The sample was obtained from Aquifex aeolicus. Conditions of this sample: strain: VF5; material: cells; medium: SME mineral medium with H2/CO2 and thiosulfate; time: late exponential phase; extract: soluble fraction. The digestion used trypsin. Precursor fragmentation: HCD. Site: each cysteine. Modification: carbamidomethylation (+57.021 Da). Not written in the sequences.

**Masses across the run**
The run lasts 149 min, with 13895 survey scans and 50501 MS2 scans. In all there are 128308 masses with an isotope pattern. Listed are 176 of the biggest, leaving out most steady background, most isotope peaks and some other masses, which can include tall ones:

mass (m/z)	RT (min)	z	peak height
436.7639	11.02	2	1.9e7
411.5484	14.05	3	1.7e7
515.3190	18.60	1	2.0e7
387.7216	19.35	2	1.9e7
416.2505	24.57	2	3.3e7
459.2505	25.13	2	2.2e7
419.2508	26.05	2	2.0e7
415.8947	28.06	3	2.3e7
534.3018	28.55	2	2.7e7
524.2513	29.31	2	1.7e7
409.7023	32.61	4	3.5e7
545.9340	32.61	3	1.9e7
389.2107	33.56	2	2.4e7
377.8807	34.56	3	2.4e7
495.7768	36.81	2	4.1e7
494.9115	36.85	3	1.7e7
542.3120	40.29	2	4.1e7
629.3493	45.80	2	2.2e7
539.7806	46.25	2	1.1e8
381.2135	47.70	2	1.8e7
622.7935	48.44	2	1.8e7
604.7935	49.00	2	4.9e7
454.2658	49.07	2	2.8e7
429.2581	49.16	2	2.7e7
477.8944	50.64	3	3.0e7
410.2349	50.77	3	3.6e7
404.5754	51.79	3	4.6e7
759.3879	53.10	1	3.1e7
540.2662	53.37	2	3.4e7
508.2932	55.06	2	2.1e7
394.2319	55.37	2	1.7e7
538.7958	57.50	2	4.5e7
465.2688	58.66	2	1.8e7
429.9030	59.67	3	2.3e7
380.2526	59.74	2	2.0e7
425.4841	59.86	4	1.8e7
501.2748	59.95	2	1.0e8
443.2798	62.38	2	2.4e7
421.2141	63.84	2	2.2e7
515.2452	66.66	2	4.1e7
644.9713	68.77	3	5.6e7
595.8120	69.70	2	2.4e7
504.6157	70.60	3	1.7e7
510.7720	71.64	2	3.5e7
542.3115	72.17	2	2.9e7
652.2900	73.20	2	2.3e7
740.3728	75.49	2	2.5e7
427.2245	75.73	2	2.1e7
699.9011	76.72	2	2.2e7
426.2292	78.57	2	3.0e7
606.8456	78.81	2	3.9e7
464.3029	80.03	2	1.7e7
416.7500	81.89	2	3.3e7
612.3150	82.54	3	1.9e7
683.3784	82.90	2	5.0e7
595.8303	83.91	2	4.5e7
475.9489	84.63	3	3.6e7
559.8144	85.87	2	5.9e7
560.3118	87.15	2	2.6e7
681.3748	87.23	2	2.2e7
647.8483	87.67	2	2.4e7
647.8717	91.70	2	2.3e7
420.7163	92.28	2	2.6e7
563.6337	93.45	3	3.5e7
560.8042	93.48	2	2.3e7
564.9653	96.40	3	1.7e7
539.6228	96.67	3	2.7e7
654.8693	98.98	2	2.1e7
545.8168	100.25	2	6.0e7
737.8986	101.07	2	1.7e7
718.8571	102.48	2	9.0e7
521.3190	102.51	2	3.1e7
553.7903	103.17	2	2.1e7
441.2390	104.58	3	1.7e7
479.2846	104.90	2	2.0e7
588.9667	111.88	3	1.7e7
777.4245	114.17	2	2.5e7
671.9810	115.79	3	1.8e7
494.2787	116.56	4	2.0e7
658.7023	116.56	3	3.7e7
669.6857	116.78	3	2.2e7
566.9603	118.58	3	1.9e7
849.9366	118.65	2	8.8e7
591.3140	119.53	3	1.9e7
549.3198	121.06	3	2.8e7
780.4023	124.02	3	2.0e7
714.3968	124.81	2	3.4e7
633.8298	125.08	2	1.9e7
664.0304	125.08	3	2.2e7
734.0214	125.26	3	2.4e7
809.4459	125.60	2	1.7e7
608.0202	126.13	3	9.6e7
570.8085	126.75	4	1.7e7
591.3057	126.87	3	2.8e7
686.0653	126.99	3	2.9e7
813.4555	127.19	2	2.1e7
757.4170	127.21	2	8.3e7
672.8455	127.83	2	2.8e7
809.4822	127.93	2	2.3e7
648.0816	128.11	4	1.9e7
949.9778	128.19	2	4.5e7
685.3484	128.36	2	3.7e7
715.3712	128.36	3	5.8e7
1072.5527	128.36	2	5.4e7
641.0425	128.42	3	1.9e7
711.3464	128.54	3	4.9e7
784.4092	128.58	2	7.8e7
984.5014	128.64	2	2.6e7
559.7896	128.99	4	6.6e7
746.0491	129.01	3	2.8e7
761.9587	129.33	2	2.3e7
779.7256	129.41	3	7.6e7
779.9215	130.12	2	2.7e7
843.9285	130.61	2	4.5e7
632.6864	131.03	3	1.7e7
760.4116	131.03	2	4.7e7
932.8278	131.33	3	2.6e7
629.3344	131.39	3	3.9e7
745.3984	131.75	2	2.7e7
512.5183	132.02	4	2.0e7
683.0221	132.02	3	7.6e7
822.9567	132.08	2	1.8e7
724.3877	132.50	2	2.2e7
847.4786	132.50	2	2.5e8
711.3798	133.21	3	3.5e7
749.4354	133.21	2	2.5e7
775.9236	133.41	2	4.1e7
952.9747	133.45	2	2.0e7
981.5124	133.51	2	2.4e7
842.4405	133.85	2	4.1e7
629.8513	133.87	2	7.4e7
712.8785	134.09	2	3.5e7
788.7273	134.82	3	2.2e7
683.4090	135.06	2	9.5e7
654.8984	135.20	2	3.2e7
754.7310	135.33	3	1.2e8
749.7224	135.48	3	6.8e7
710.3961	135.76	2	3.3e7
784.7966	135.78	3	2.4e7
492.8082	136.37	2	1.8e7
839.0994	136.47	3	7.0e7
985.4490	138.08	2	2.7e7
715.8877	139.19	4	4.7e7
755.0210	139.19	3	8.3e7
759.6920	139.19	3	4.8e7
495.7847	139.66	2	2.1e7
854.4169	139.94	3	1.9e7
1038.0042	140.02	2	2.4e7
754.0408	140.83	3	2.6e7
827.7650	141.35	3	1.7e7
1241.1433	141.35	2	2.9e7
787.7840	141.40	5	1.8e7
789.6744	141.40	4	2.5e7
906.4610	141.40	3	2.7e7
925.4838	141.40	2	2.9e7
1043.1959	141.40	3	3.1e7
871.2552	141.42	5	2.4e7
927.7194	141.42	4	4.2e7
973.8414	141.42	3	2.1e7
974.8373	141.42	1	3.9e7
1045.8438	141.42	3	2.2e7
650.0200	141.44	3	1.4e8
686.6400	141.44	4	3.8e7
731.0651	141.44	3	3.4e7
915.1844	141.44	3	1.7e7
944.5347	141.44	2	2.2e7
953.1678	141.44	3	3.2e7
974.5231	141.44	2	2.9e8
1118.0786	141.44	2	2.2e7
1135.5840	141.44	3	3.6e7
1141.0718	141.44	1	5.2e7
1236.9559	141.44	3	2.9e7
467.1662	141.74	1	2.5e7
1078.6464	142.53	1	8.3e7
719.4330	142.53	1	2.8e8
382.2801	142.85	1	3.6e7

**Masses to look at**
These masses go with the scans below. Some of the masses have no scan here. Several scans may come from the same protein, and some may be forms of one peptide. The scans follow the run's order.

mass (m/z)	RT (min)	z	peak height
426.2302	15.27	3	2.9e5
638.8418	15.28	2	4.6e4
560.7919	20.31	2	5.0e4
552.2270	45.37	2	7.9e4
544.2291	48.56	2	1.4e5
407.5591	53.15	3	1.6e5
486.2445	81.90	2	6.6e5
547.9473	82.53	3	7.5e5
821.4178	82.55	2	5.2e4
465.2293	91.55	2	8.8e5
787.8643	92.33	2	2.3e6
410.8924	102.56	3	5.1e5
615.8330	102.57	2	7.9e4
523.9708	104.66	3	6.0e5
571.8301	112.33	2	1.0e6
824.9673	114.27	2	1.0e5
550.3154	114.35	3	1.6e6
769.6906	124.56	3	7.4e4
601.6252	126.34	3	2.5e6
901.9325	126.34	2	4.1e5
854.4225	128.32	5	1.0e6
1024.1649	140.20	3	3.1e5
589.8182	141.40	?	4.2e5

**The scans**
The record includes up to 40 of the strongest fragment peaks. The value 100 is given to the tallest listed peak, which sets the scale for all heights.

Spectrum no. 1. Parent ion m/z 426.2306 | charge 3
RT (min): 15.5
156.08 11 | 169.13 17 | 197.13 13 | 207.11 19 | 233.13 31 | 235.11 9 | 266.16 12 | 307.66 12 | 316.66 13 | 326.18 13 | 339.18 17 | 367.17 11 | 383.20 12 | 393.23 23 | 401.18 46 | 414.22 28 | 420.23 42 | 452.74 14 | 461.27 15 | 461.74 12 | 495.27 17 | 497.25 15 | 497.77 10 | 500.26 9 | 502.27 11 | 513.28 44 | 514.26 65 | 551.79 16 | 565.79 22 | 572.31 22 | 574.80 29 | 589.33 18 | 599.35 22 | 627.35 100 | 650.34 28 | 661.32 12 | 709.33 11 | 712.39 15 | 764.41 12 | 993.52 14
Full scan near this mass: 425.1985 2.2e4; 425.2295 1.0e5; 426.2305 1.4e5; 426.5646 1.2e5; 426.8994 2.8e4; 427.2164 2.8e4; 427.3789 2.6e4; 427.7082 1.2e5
Interpretation: REDLLHTGAHK
Estimated confidence: secure, 99%
Protein: Tryptophan synthase beta chain 1 (trpB1, O66923)
Peak annotations: 513.28 -> y5 | 650.34 -> y6 | 401.18 -> b3 | 514.26 -> b4 | 627.35 -> b5 | 764.41 -> b6 | 461.74 -> b8^2 | 993.52 -> b9 | 497.25 -> b9^2 | 565.79 -> b10^2 | 266.16 -> y2-18 | 495.27 -> y5-18 | 316.66 -> y6-18^2 | 551.79 -> y10-18^2 | 452.74 -> b8-18^2 | 599.35 -> a5 | 420.23 -> parent-18^3 | 367.17 -> int HTGA

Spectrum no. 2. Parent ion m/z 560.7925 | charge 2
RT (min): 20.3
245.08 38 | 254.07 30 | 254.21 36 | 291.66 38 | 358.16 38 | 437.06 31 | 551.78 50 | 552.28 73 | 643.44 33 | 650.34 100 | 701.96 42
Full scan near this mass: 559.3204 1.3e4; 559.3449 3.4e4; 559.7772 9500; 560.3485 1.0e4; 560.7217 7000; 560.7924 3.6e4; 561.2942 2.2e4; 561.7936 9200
Compared with scan 1, this peptide measures about 156.10 Da lighter. Shared peaks include that scan's y6. Moved by the same mass: scan 1's b3 to 245.08 (b2 here), b4 to 358.16 (b3 here).
Interpretation: EDLLHTGAHK
Estimated confidence: probable, 90%
Protein: Tryptophan synthase beta chain 1 (trpB1, O66923)
Peak annotations: 650.34 -> y6 | 245.08 -> b2 | 358.16 -> b3 | 551.78 -> parent-18^2 | 552.28 -> parent-17^2

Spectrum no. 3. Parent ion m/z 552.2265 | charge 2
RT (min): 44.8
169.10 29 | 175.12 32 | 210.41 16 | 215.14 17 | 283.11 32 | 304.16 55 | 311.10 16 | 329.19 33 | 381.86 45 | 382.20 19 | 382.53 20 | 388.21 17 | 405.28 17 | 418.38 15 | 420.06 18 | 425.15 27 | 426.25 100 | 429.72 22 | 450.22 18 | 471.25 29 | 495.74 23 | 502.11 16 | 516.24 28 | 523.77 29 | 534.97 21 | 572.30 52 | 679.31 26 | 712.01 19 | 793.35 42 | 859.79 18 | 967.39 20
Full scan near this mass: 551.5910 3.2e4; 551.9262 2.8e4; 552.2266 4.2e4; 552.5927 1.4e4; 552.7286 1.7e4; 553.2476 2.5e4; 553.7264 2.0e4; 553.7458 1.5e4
Interpretation: M[+15.9949]YNYPDER
Estimated confidence: secure, 99%
Protein: Tryptophan synthase beta chain 1 (trpB1, O66923)
Peak annotations: 175.12 -> y1 | 304.16 -> y2 | 516.24 -> y4 | 679.31 -> y5 | 793.35 -> y6 | 311.10 -> b2 | 425.15 -> b3 | 283.11 -> a2

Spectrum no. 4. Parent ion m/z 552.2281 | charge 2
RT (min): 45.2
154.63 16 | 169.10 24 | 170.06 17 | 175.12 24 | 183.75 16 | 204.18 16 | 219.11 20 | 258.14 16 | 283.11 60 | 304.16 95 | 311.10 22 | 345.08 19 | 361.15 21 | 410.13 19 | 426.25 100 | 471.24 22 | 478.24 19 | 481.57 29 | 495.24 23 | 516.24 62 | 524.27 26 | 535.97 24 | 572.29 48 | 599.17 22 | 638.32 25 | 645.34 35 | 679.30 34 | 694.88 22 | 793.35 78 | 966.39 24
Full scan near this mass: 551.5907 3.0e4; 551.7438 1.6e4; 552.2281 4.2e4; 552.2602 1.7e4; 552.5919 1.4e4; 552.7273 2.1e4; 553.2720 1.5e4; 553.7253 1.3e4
Same precursor as scan 3 and at about the same time. Shared peaks include scan 3's b2, y1, y2, y4, y5 and y6.
Interpretation: M[+15.9949]YNYPDER
Estimated confidence: secure, 99%
Protein: Tryptophan synthase beta chain 1 (trpB1, O66923)
Peak annotations: 175.12 -> y1 | 304.16 -> y2 | 516.24 -> y4 | 679.30 -> y5 | 793.35 -> y6 | 311.10 -> b2 | 361.15 -> b3-64 | 283.11 -> a2

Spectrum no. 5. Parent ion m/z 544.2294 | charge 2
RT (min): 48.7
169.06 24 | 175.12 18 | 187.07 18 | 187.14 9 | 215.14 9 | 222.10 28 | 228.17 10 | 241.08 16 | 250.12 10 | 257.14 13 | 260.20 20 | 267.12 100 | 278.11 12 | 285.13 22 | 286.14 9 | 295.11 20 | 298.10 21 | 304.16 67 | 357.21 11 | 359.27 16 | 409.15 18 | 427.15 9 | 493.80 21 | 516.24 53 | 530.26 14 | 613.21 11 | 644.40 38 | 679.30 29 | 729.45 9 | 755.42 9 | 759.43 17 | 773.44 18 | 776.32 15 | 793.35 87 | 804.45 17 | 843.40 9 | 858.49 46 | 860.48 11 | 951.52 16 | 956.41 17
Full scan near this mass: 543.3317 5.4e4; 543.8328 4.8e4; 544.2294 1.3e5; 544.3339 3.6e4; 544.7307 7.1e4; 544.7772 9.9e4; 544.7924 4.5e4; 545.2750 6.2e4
Relative to scan 3, the neutral mass is about 15.99 Da lighter. The peaks in common include that scan's y1, y2, y4, y5 and y6. Moved by the same mass: that scan's b2 to 295.11, b3 to 409.15.
Interpretation: MYNYPDER
Estimated confidence: secure, 99%
Protein: Tryptophan synthase beta chain 1 (trpB1, O66923)
Peak annotations: 175.12 -> y1 | 304.16 -> y2 | 516.24 -> y4 | 679.30 -> y5 | 793.35 -> y6 | 956.41 -> y7 | 295.11 -> b2 | 409.15 -> b3 | 776.32 -> y6-17 | 267.12 -> a2 | 250.12 -> int YN-28 | 278.11 -> int YN

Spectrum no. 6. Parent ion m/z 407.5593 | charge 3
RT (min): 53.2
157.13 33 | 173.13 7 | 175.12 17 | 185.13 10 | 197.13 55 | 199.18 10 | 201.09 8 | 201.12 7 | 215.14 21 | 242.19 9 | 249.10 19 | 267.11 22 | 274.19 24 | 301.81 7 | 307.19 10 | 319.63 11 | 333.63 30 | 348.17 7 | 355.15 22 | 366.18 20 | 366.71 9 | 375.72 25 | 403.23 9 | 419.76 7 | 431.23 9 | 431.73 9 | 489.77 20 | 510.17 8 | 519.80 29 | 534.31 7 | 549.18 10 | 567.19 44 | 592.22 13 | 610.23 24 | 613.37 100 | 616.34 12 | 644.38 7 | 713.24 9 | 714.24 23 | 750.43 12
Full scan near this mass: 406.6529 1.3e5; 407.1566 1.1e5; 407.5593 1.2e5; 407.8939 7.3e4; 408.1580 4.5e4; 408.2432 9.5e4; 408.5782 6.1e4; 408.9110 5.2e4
Interpretation: EIVEHPIEVR
Estimated confidence: secure, 99%
Protein: Uncharacterized protein aq_aa37 (aq_aa37, O66425)
Peak annotations: 175.12 -> y1 | 274.19 -> y2 | 403.23 -> y3 | 613.37 -> y5 | 307.19 -> y5^2 | 750.43 -> y6 | 375.72 -> y6^2 | 489.77 -> y8^2 | 366.71 -> y6-18^2 | 431.23 -> y7-18^2 | 215.14 -> a2 | 348.17 -> int VEH-18 | 366.18 -> int VEH | 431.73 -> y7-18^2 13C

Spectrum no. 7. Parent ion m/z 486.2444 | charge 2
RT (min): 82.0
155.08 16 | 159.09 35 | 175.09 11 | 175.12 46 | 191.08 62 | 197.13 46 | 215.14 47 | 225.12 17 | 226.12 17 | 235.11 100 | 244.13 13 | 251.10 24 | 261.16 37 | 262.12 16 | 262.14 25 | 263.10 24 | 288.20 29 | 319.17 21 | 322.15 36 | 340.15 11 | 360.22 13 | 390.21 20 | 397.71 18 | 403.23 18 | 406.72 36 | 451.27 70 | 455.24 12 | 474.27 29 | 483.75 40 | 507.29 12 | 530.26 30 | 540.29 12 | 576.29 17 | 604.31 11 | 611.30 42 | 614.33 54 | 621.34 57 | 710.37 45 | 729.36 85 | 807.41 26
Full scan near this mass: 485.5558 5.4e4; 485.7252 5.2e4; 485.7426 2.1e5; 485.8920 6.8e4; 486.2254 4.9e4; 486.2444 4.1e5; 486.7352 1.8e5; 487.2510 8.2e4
Interpretation: ELDYYLR
Estimated confidence: secure, 99%
Protein: Tryptophan synthase beta chain 1 (trpB1, O66923)
Peak annotations: 175.12 -> y1 | 288.20 -> y2 | 451.27 -> y3 | 614.33 -> y4 | 729.36 -> y5 | 225.12 -> b2-18 | 340.15 -> b3-18 | 215.14 -> a2

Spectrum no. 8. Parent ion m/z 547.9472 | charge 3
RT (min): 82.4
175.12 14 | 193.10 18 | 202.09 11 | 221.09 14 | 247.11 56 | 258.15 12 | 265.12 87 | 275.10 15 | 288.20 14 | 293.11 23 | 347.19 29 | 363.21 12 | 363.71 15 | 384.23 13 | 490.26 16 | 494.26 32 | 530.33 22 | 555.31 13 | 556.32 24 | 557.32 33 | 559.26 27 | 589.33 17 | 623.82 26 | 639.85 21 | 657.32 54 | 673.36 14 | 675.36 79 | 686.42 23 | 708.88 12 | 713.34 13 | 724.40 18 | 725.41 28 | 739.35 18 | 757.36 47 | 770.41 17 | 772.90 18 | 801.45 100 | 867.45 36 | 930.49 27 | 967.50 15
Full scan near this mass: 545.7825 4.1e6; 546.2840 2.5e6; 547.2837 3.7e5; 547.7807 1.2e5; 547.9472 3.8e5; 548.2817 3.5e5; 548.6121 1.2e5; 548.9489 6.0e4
Interpretation: EYAGRPTPLYFAEK
Estimated confidence: secure, 99%
Protein: Tryptophan synthase beta chain 1 (trpB1, O66923)
Peak annotations: 347.19 -> y3 | 494.26 -> y4 | 657.32 -> y5 | 770.41 -> y6 | 867.45 -> y7 | 639.85 -> y11^2 | 675.36 -> y12^2 | 293.11 -> b2 | 258.15 -> y2-18 | 275.10 -> b2-18 | 559.26 -> b5-18 | 757.36 -> b7-18 | 967.50 -> b9-18 | 265.12 -> a2

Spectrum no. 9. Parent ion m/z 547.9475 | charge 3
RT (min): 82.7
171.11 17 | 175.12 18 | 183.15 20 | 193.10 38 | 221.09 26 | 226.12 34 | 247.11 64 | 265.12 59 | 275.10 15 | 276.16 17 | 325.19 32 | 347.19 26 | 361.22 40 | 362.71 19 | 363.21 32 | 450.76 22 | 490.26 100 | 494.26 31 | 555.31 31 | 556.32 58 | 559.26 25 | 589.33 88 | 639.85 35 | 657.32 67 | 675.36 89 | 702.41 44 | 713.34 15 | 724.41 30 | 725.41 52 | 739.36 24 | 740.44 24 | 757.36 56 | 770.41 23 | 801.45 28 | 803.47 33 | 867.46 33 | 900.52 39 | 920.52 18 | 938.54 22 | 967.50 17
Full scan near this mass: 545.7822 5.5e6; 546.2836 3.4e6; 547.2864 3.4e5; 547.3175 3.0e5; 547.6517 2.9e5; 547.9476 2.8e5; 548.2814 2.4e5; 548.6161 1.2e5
Same precursor as scan 8 and at about the same time. Shared peaks include that scan's y3, y4, y5, y6, y7, y11^2 and y12^2.
Interpretation: EYAGRPTPLYFAEK
Estimated confidence: secure, 99%
Protein: Tryptophan synthase beta chain 1 (trpB1, O66923)
Peak annotations: 276.16 -> y2 | 347.19 -> y3 | 494.26 -> y4 | 657.32 -> y5 | 770.41 -> y6 | 867.46 -> y7 | 639.85 -> y11^2 | 675.36 -> y12^2 | 275.10 -> b2-18 | 559.26 -> b5-18 | 757.36 -> b7-18 | 967.50 -> b9-18 | 739.36 -> b13-18^2 | 265.12 -> a2
Further peaks fit a co-eluting peptide: KVPQVSTPTLVEVSR [z=3] - 175.12 -> y1 | 361.22 -> y3 | 490.26 -> y4 | 589.33 -> y5 | 702.41 -> y6 | 803.47 -> y7 | 900.52 -> y8 | 938.54 -> b9

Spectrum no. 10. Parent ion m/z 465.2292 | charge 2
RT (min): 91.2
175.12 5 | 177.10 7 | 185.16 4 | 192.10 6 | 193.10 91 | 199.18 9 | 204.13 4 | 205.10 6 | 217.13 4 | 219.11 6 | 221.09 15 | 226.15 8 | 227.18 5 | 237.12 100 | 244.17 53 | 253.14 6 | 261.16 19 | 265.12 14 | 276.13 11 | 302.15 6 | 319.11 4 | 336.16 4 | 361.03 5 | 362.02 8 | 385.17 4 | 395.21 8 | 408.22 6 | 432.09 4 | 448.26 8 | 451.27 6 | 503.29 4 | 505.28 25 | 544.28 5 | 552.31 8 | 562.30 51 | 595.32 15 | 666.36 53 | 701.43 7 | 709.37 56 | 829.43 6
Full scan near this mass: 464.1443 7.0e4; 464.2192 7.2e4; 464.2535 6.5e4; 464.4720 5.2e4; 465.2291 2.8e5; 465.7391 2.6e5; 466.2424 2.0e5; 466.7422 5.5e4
Interpretation: GYFGPFGGK
Estimated confidence: secure, 99%
Protein: Tryptophan synthase beta chain 1 (trpB1, O66923)
Peak annotations: 204.13 -> y2 | 261.16 -> y3 | 408.22 -> y4 | 505.28 -> y5 | 253.14 -> y5^2 | 562.30 -> y6 | 709.37 -> y7 | 221.09 -> b2 | 193.10 -> a2 | 177.10 -> int FG-28 | 205.10 -> int FG | 302.15 -> int FGP
Further peaks fit a co-eluting peptide: TYAFGFPK [z=2] - 244.17 -> y2 | 265.12 -> b2 | 336.16 -> b3 | 448.26 -> y4 | 595.32 -> y5 | 666.36 -> y6 | 829.43 -> y7

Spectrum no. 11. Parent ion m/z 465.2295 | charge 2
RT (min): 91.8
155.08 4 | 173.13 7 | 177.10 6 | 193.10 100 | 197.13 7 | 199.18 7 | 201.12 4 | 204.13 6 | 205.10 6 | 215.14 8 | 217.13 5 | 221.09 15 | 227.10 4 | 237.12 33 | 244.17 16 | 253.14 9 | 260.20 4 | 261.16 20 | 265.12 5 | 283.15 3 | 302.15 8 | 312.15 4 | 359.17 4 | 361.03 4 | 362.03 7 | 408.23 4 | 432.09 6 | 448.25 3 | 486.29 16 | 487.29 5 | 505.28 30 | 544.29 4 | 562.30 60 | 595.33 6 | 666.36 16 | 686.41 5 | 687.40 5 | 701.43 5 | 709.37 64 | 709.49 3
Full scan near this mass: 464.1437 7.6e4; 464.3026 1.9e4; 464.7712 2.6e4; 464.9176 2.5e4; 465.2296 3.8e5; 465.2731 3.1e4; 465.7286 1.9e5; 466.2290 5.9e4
Same precursor as scan 10. The peaks in common include scan 10's b2, y2, y3, y4, y5, y5^2, y6 and y7.
Interpretation: GYFGPFGGK
Estimated confidence: secure, 99%
Protein: Tryptophan synthase beta chain 1 (trpB1, O66923)
Peak annotations: 204.13 -> y2 | 261.16 -> y3 | 408.23 -> y4 | 505.28 -> y5 | 253.14 -> y5^2 | 562.30 -> y6 | 709.37 -> y7 | 221.09 -> b2 | 193.10 -> a2 | 155.08 -> int GP | 177.10 -> int FG-28 | 205.10 -> int FG | 302.15 -> int FGP | 359.17 -> int GPFG

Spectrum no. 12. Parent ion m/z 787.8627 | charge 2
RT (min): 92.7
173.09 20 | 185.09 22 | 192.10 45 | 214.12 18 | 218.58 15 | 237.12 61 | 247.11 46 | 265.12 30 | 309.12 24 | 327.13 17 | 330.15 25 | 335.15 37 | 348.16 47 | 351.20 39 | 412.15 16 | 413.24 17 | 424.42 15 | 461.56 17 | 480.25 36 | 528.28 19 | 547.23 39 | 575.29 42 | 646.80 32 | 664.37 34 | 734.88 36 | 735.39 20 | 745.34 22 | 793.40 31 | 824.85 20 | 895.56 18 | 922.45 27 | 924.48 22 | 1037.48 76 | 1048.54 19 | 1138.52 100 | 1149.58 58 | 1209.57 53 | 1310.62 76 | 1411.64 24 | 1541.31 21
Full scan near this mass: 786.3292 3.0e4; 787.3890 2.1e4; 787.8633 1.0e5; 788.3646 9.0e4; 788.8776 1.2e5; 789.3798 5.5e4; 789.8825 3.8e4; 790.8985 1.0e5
Interpretation: YTTATDEEALEGFK
Estimated confidence: secure, 99%
Protein: Tryptophan synthase beta chain 1 (trpB1, O66923)
Peak annotations: 351.20 -> y3 | 480.25 -> y4 | 664.37 -> y6 | 793.40 -> y7 | 922.45 -> y8 | 1037.48 -> y9 | 1138.52 -> y10 | 1209.57 -> y11 | 1310.62 -> y12 | 1411.64 -> y13 | 265.12 -> b2 | 646.80 -> y12-18^2 | 247.11 -> b2-18 | 348.16 -> b3-18 | 237.12 -> a2 | 173.09 -> int TA

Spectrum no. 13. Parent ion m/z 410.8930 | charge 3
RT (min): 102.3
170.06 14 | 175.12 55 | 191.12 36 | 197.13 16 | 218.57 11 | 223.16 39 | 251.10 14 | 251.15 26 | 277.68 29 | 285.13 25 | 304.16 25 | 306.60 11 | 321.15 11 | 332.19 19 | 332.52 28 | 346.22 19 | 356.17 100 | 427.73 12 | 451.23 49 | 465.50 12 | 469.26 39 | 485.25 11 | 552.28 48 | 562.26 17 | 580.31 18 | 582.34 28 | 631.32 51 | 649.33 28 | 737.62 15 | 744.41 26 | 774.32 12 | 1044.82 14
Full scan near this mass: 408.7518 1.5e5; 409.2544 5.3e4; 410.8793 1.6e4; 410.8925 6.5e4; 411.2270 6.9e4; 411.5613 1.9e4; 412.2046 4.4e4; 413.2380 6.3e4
Interpretation: AFHILPTFER
Estimated confidence: secure, 99%
Protein: Uncharacterized protein aq_aa37 (aq_aa37, O66425)
Peak annotations: 175.12 -> y1 | 304.16 -> y2 | 451.23 -> y3 | 552.28 -> y4 | 649.33 -> y5 | 356.17 -> b3 | 469.26 -> b4 | 582.34 -> b5 | 631.32 -> y5-18 | 191.12 -> a2 | 223.16 -> int HI-28 | 251.15 -> int HI | 285.13 -> int FH

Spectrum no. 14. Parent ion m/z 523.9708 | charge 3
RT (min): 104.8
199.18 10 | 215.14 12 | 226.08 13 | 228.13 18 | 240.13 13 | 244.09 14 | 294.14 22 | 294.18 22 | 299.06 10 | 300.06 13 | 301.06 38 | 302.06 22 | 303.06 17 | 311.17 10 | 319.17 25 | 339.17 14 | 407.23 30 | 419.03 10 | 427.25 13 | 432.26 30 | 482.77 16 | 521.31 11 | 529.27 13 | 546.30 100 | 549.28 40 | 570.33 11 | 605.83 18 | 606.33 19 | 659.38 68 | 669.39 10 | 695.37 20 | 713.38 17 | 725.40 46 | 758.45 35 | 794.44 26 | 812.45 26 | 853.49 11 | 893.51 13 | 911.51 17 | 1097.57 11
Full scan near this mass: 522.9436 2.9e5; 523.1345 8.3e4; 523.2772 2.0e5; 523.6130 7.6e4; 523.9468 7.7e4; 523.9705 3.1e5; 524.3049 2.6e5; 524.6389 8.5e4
Interpretation: ELGKDGIVVINLSGR
Estimated confidence: favoured, 80%
Other contenders: EIGKDGIVVINLSGR, outside chance, 10%
I/L variants: identical fragment masses.
Protein: Tryptophan synthase beta chain 1 (trpB1, O66923)
Peak annotations (best match): 319.17 -> y3 | 432.26 -> y4 | 546.30 -> y5 | 659.38 -> y6 | 758.45 -> y7 | 713.38 -> b7 | 812.45 -> b8 | 911.51 -> b9 | 529.27 -> y5-17 | 695.37 -> b7-18 | 794.44 -> b8-18 | 893.51 -> b9-18 | 215.14 -> a2 | 228.13 -> int IN
Further peaks fit a co-eluting peptide: ENLIDEKGFVQFK [z=3] - 244.09 -> b2 | 294.18 -> y2 | 521.31 -> y4 | 725.40 -> y6 | 853.49 -> y7 | 1097.57 -> y9

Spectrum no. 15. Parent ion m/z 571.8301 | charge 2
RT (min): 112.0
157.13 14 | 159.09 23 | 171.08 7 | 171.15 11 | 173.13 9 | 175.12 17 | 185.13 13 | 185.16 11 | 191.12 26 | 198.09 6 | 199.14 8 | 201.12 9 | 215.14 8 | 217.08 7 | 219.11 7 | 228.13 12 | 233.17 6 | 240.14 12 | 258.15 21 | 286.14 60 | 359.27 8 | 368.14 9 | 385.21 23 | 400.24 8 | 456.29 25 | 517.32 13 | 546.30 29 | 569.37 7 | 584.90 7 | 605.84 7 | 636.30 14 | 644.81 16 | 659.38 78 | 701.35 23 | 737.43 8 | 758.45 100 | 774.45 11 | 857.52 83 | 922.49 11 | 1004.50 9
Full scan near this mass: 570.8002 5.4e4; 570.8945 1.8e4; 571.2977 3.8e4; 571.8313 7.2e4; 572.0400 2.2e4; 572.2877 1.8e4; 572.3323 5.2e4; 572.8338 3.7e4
Interpretation: DGIVVINLSGR
Estimated confidence: secure, 99%
Protein: Tryptophan synthase beta chain 1 (trpB1, O66923)
Peak annotations: 175.12 -> y1 | 546.30 -> y5 | 659.38 -> y6 | 758.45 -> y7 | 857.52 -> y8 | 286.14 -> b3 | 385.21 -> b4 | 258.15 -> a3 | 171.15 -> int VV-28 | 173.13 -> int LS-28 | 199.14 -> int VV | 201.12 -> int LS | 228.13 -> int IN

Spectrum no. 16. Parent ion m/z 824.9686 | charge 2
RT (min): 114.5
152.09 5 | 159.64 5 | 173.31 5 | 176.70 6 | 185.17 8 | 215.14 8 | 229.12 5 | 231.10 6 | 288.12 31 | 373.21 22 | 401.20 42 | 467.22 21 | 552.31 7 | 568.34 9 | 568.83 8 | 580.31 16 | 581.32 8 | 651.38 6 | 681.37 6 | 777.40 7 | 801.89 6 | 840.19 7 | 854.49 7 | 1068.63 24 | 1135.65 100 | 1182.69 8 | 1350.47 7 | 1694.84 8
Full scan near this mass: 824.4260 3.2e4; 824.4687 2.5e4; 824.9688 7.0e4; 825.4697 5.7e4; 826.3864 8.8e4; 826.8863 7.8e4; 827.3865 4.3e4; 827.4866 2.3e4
Interpretation: TEGIIPALESAHAVIK
Estimated confidence: probable, 90%
Protein: Tryptophan synthase beta chain 1 (trpB1, O66923)
Peak annotations: 854.49 -> y8 | 1135.65 -> y11 | 568.34 -> y11^2 | 231.10 -> b2 | 288.12 -> b3 | 401.20 -> b4 | 373.21 -> a4

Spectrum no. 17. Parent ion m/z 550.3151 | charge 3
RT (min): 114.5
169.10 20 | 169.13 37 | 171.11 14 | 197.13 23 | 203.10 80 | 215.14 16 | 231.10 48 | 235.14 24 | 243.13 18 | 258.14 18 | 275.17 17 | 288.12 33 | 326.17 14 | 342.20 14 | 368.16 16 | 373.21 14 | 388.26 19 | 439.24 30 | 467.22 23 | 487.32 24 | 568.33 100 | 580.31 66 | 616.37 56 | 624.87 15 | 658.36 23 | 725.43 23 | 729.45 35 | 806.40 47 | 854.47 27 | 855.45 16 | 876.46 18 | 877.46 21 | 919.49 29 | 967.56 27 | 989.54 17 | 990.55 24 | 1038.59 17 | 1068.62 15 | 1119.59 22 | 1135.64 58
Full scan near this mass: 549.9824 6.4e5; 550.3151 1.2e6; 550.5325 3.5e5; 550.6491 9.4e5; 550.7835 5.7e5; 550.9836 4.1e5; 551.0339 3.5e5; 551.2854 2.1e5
Same neutral mass as scan 16, in a different charge state and at about the same time. Recurring here: that scan's b2, b3, y8, y11 and y11^2.
Interpretation: TEGIIPALESAHAVIK
Estimated confidence: secure, 99%
Protein: Tryptophan synthase beta chain 1 (trpB1, O66923)
Peak annotations: 725.43 -> y7 | 854.47 -> y8 | 967.56 -> y9 | 1038.59 -> y10 | 1135.64 -> y11 | 568.33 -> y11^2 | 624.87 -> y12^2 | 231.10 -> b2 | 288.12 -> b3 | 203.10 -> a2 | 169.10 -> int PA | 171.11 -> int GI | 215.14 -> int LE-28 | 243.13 -> int LE
Further peaks fit a co-eluting peptide: VTEHIPEIIEVIQK [z=3] - 275.17 -> y2 | 388.26 -> y3 | 467.22 -> b4 | 487.32 -> y4 | 580.31 -> b5 | 616.37 -> y5 | 729.45 -> y6 | 806.40 -> b7 | 919.49 -> b8 | 1068.62 -> y9

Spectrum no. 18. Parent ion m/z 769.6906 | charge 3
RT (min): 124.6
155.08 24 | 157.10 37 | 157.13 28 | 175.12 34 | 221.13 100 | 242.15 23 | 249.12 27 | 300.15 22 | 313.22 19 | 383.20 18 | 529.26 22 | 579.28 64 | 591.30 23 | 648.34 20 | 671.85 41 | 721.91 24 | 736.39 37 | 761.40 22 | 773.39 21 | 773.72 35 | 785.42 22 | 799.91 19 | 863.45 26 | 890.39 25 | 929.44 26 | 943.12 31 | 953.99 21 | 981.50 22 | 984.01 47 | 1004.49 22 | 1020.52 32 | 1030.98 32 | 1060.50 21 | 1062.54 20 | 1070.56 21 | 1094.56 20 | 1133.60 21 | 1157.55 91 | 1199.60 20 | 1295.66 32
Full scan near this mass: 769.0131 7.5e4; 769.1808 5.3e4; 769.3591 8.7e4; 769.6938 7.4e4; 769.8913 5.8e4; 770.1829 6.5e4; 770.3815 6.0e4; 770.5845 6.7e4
Interpretation: no reliable match

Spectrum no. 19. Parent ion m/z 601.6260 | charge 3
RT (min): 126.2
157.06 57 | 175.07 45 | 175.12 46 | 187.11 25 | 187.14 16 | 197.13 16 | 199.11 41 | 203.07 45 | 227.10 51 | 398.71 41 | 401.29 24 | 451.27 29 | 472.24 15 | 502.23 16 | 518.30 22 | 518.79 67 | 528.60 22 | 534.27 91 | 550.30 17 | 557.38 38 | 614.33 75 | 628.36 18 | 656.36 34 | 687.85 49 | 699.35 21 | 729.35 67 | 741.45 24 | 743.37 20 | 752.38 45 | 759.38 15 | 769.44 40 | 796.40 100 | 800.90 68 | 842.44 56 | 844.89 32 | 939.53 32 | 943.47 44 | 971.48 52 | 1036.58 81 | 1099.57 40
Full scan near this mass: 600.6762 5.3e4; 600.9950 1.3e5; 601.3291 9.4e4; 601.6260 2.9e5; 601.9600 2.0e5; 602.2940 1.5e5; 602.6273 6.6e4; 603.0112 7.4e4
Compared with scan 7, the neutral mass is about 831.38 Da heavier. Shared peaks include scan 7's y1, y3, y4 and y5.
Interpretation: SDPEFQKELDYYLR
Estimated confidence: secure, 99%
Protein: Tryptophan synthase beta chain 1 (trpB1, O66923)
Peak annotations: 175.12 -> y1 | 451.27 -> y3 | 614.33 -> y4 | 729.35 -> y5 | 842.44 -> y6 | 971.48 -> y7 | 1099.57 -> y8 | 550.30 -> y8^2 | 687.85 -> y10^2 | 752.38 -> y11^2 | 800.90 -> y12^2 | 534.27 -> y12^3 | 203.07 -> b2 | 743.37 -> y11-18^2 | 175.07 -> a2 | 502.23 -> int PEFQ

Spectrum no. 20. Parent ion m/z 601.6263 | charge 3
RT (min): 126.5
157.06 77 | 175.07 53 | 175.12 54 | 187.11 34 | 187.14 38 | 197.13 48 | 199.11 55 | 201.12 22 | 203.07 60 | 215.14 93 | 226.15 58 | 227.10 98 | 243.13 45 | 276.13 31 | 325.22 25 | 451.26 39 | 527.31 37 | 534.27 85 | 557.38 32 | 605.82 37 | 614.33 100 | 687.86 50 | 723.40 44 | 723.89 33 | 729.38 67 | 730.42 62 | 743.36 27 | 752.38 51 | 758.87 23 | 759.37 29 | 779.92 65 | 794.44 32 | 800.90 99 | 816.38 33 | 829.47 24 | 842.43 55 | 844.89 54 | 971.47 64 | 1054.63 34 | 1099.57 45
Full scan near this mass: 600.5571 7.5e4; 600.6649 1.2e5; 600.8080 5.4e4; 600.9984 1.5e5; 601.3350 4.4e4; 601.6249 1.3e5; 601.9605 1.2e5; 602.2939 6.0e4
Same precursor as scan 19 and at about the same time. Recurring here: that scan's y3, y4, y7, y8, y10^2, y11^2, y12^2 and y12^3.
Interpretation: SDPEFQKELDYYLR
Estimated confidence: secure, 99%
Protein: Tryptophan synthase beta chain 1 (trpB1, O66923)
Peak annotations: 175.12 -> y1 | 451.26 -> y3 | 614.33 -> y4 | 971.47 -> y7 | 1099.57 -> y8 | 687.86 -> y10^2 | 752.38 -> y11^2 | 800.90 -> y12^2 | 534.27 -> y12^3 | 203.07 -> b2 | 605.82 -> y9-17^2 | 743.36 -> y11-18^2 | 175.07 -> a2

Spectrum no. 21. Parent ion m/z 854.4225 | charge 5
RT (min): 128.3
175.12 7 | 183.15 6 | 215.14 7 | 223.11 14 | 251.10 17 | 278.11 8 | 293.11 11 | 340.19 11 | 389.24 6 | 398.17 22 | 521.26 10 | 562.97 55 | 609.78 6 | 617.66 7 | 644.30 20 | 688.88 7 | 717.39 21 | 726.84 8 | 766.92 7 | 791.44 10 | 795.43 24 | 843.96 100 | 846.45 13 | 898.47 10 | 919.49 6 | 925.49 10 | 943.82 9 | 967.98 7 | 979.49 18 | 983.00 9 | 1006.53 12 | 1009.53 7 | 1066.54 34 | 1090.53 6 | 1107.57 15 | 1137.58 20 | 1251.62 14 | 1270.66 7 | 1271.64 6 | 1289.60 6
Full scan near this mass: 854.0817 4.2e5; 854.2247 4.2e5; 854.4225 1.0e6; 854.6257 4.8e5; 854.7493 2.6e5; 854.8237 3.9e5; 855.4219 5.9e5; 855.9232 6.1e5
Interpretation: SYFLQDEEGQIQPTHSISAGLDYPGVGPEHALFHEIKR isolated at M+2
Estimated confidence: uncertain, 55%
Other contenders: SYFLQDEEGQIQ[+0.9840]PTHSISAGLDYPGVGPEHALFHEIKR isolated at M+1, outside chance, 10%; SYFLQDEEGQ[+0.9840]IQPTHSISAGLDYPGVGPEHALFHEIKR isolated at M+1, outside chance, 10%; SYFLQ[+0.9840]DEEGQIQPTHSISAGLDYPGVGPEHALFHEIKR isolated at M+1, outside chance, 10%
Either deamidation, or the instrument picked a heavier isotope.
Protein: Tryptophan synthase beta chain 1 (trpB1, O66923)
Peak annotations (best match): 175.12 -> y1 | 688.88 -> y11^2 | 717.39 -> y12^2 | 766.92 -> y13^2 | 795.43 -> y14^2 | 843.96 -> y15^2 | 562.97 -> y15^3 | 925.49 -> y16^2 | 983.00 -> y17^2 | 251.10 -> b2 | 398.17 -> b3 | 223.11 -> a2

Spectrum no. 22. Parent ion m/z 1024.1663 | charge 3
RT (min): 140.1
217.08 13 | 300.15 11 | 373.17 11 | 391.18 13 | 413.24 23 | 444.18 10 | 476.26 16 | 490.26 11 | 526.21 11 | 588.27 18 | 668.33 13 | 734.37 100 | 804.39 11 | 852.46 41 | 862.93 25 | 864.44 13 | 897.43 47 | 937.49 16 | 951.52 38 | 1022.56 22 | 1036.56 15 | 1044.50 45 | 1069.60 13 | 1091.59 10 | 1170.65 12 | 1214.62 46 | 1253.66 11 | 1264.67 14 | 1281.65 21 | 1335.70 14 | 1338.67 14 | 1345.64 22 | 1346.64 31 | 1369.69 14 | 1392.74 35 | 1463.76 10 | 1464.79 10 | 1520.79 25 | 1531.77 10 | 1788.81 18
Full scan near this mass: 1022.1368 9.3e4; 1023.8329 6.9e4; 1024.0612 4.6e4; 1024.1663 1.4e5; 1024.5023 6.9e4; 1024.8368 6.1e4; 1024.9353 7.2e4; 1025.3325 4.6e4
Interpretation: EGRLPDAIVACVGGGSNAMGIFYPFVEDK isolated at M+1
Estimated confidence: probable, 90%
Protein: Tryptophan synthase beta chain 1 (trpB1, O66923)
Peak annotations: 391.18 -> y3 | 490.26 -> y4 | 734.37 -> y6 | 897.43 -> y7 | 1044.50 -> y8 | 1214.62 -> y10 | 1345.64 -> y11 | 1788.81 -> y17 | 668.33 -> b6 | 852.46 -> b8 | 951.52 -> b9 | 476.26 -> b9^2 | 1022.56 -> b10 | 1281.65 -> b12 | 1338.67 -> b13 | 862.93 -> b18^2 | 373.17 -> y3-18 | 1253.66 -> a12 | 300.15 -> int DAI | 588.27 -> int PFVED | 1346.64 -> y11 13C

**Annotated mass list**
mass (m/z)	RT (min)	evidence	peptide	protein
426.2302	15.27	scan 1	REDLLHTGAHK	trpB1
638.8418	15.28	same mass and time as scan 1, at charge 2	REDLLHTGAHK	trpB1
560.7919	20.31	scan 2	EDLLHTGAHK	trpB1
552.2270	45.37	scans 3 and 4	M[+15.9949]YNYPDER	trpB1
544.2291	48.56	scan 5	MYNYPDER	trpB1
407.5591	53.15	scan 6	EIVEHPIEVR	aq_aa37
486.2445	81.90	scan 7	ELDYYLR	trpB1
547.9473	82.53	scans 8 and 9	EYAGRPTPLYFAEK	trpB1
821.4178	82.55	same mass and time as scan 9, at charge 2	EYAGRPTPLYFAEK	trpB1
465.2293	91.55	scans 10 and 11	GYFGPFGGK	trpB1
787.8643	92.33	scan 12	YTTATDEEALEGFK	trpB1
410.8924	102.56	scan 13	AFHILPTFER	aq_aa37
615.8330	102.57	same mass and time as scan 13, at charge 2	AFHILPTFER	aq_aa37
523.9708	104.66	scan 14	ELGKDGIVVINLSGR (I or L uncertain)	trpB1
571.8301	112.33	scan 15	DGIVVINLSGR	trpB1
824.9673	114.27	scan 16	TEGIIPALESAHAVIK	trpB1
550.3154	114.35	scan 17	TEGIIPALESAHAVIK	trpB1
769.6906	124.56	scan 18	unknown	-
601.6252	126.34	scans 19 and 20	SDPEFQKELDYYLR	trpB1
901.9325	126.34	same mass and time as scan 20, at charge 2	SDPEFQKELDYYLR	trpB1
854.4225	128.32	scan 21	SYFLQDEEGQIQPTHSISAGLDYPGVGPEHALFHEIKR isolated at M+2 (uncertain)	trpB1
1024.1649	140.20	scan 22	EGRLPDAIVACVGGGSNAMGIFYPFVEDK isolated at M+1	trpB1
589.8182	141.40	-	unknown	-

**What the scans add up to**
- Scans 1, 2, 3, 4, 5, 7, 8, 9, 10, 11, 12, 14, 15, 16, 17, 19, 20, 21 and 22: 13 peptides of Tryptophan synthase beta chain 1 (trpB1, O66923). These scans cover residues 1-17, 39-66, 80-90, 223-251, 287-324, 327-340, 345-360 and 367-381 of its 397 residues.
- Scans 6 and 13: 2 peptides of Uncharacterized protein aq_aa37 (aq_aa37, O66425). These scans cover residues 2-11 and 85-94 of its 146 residues.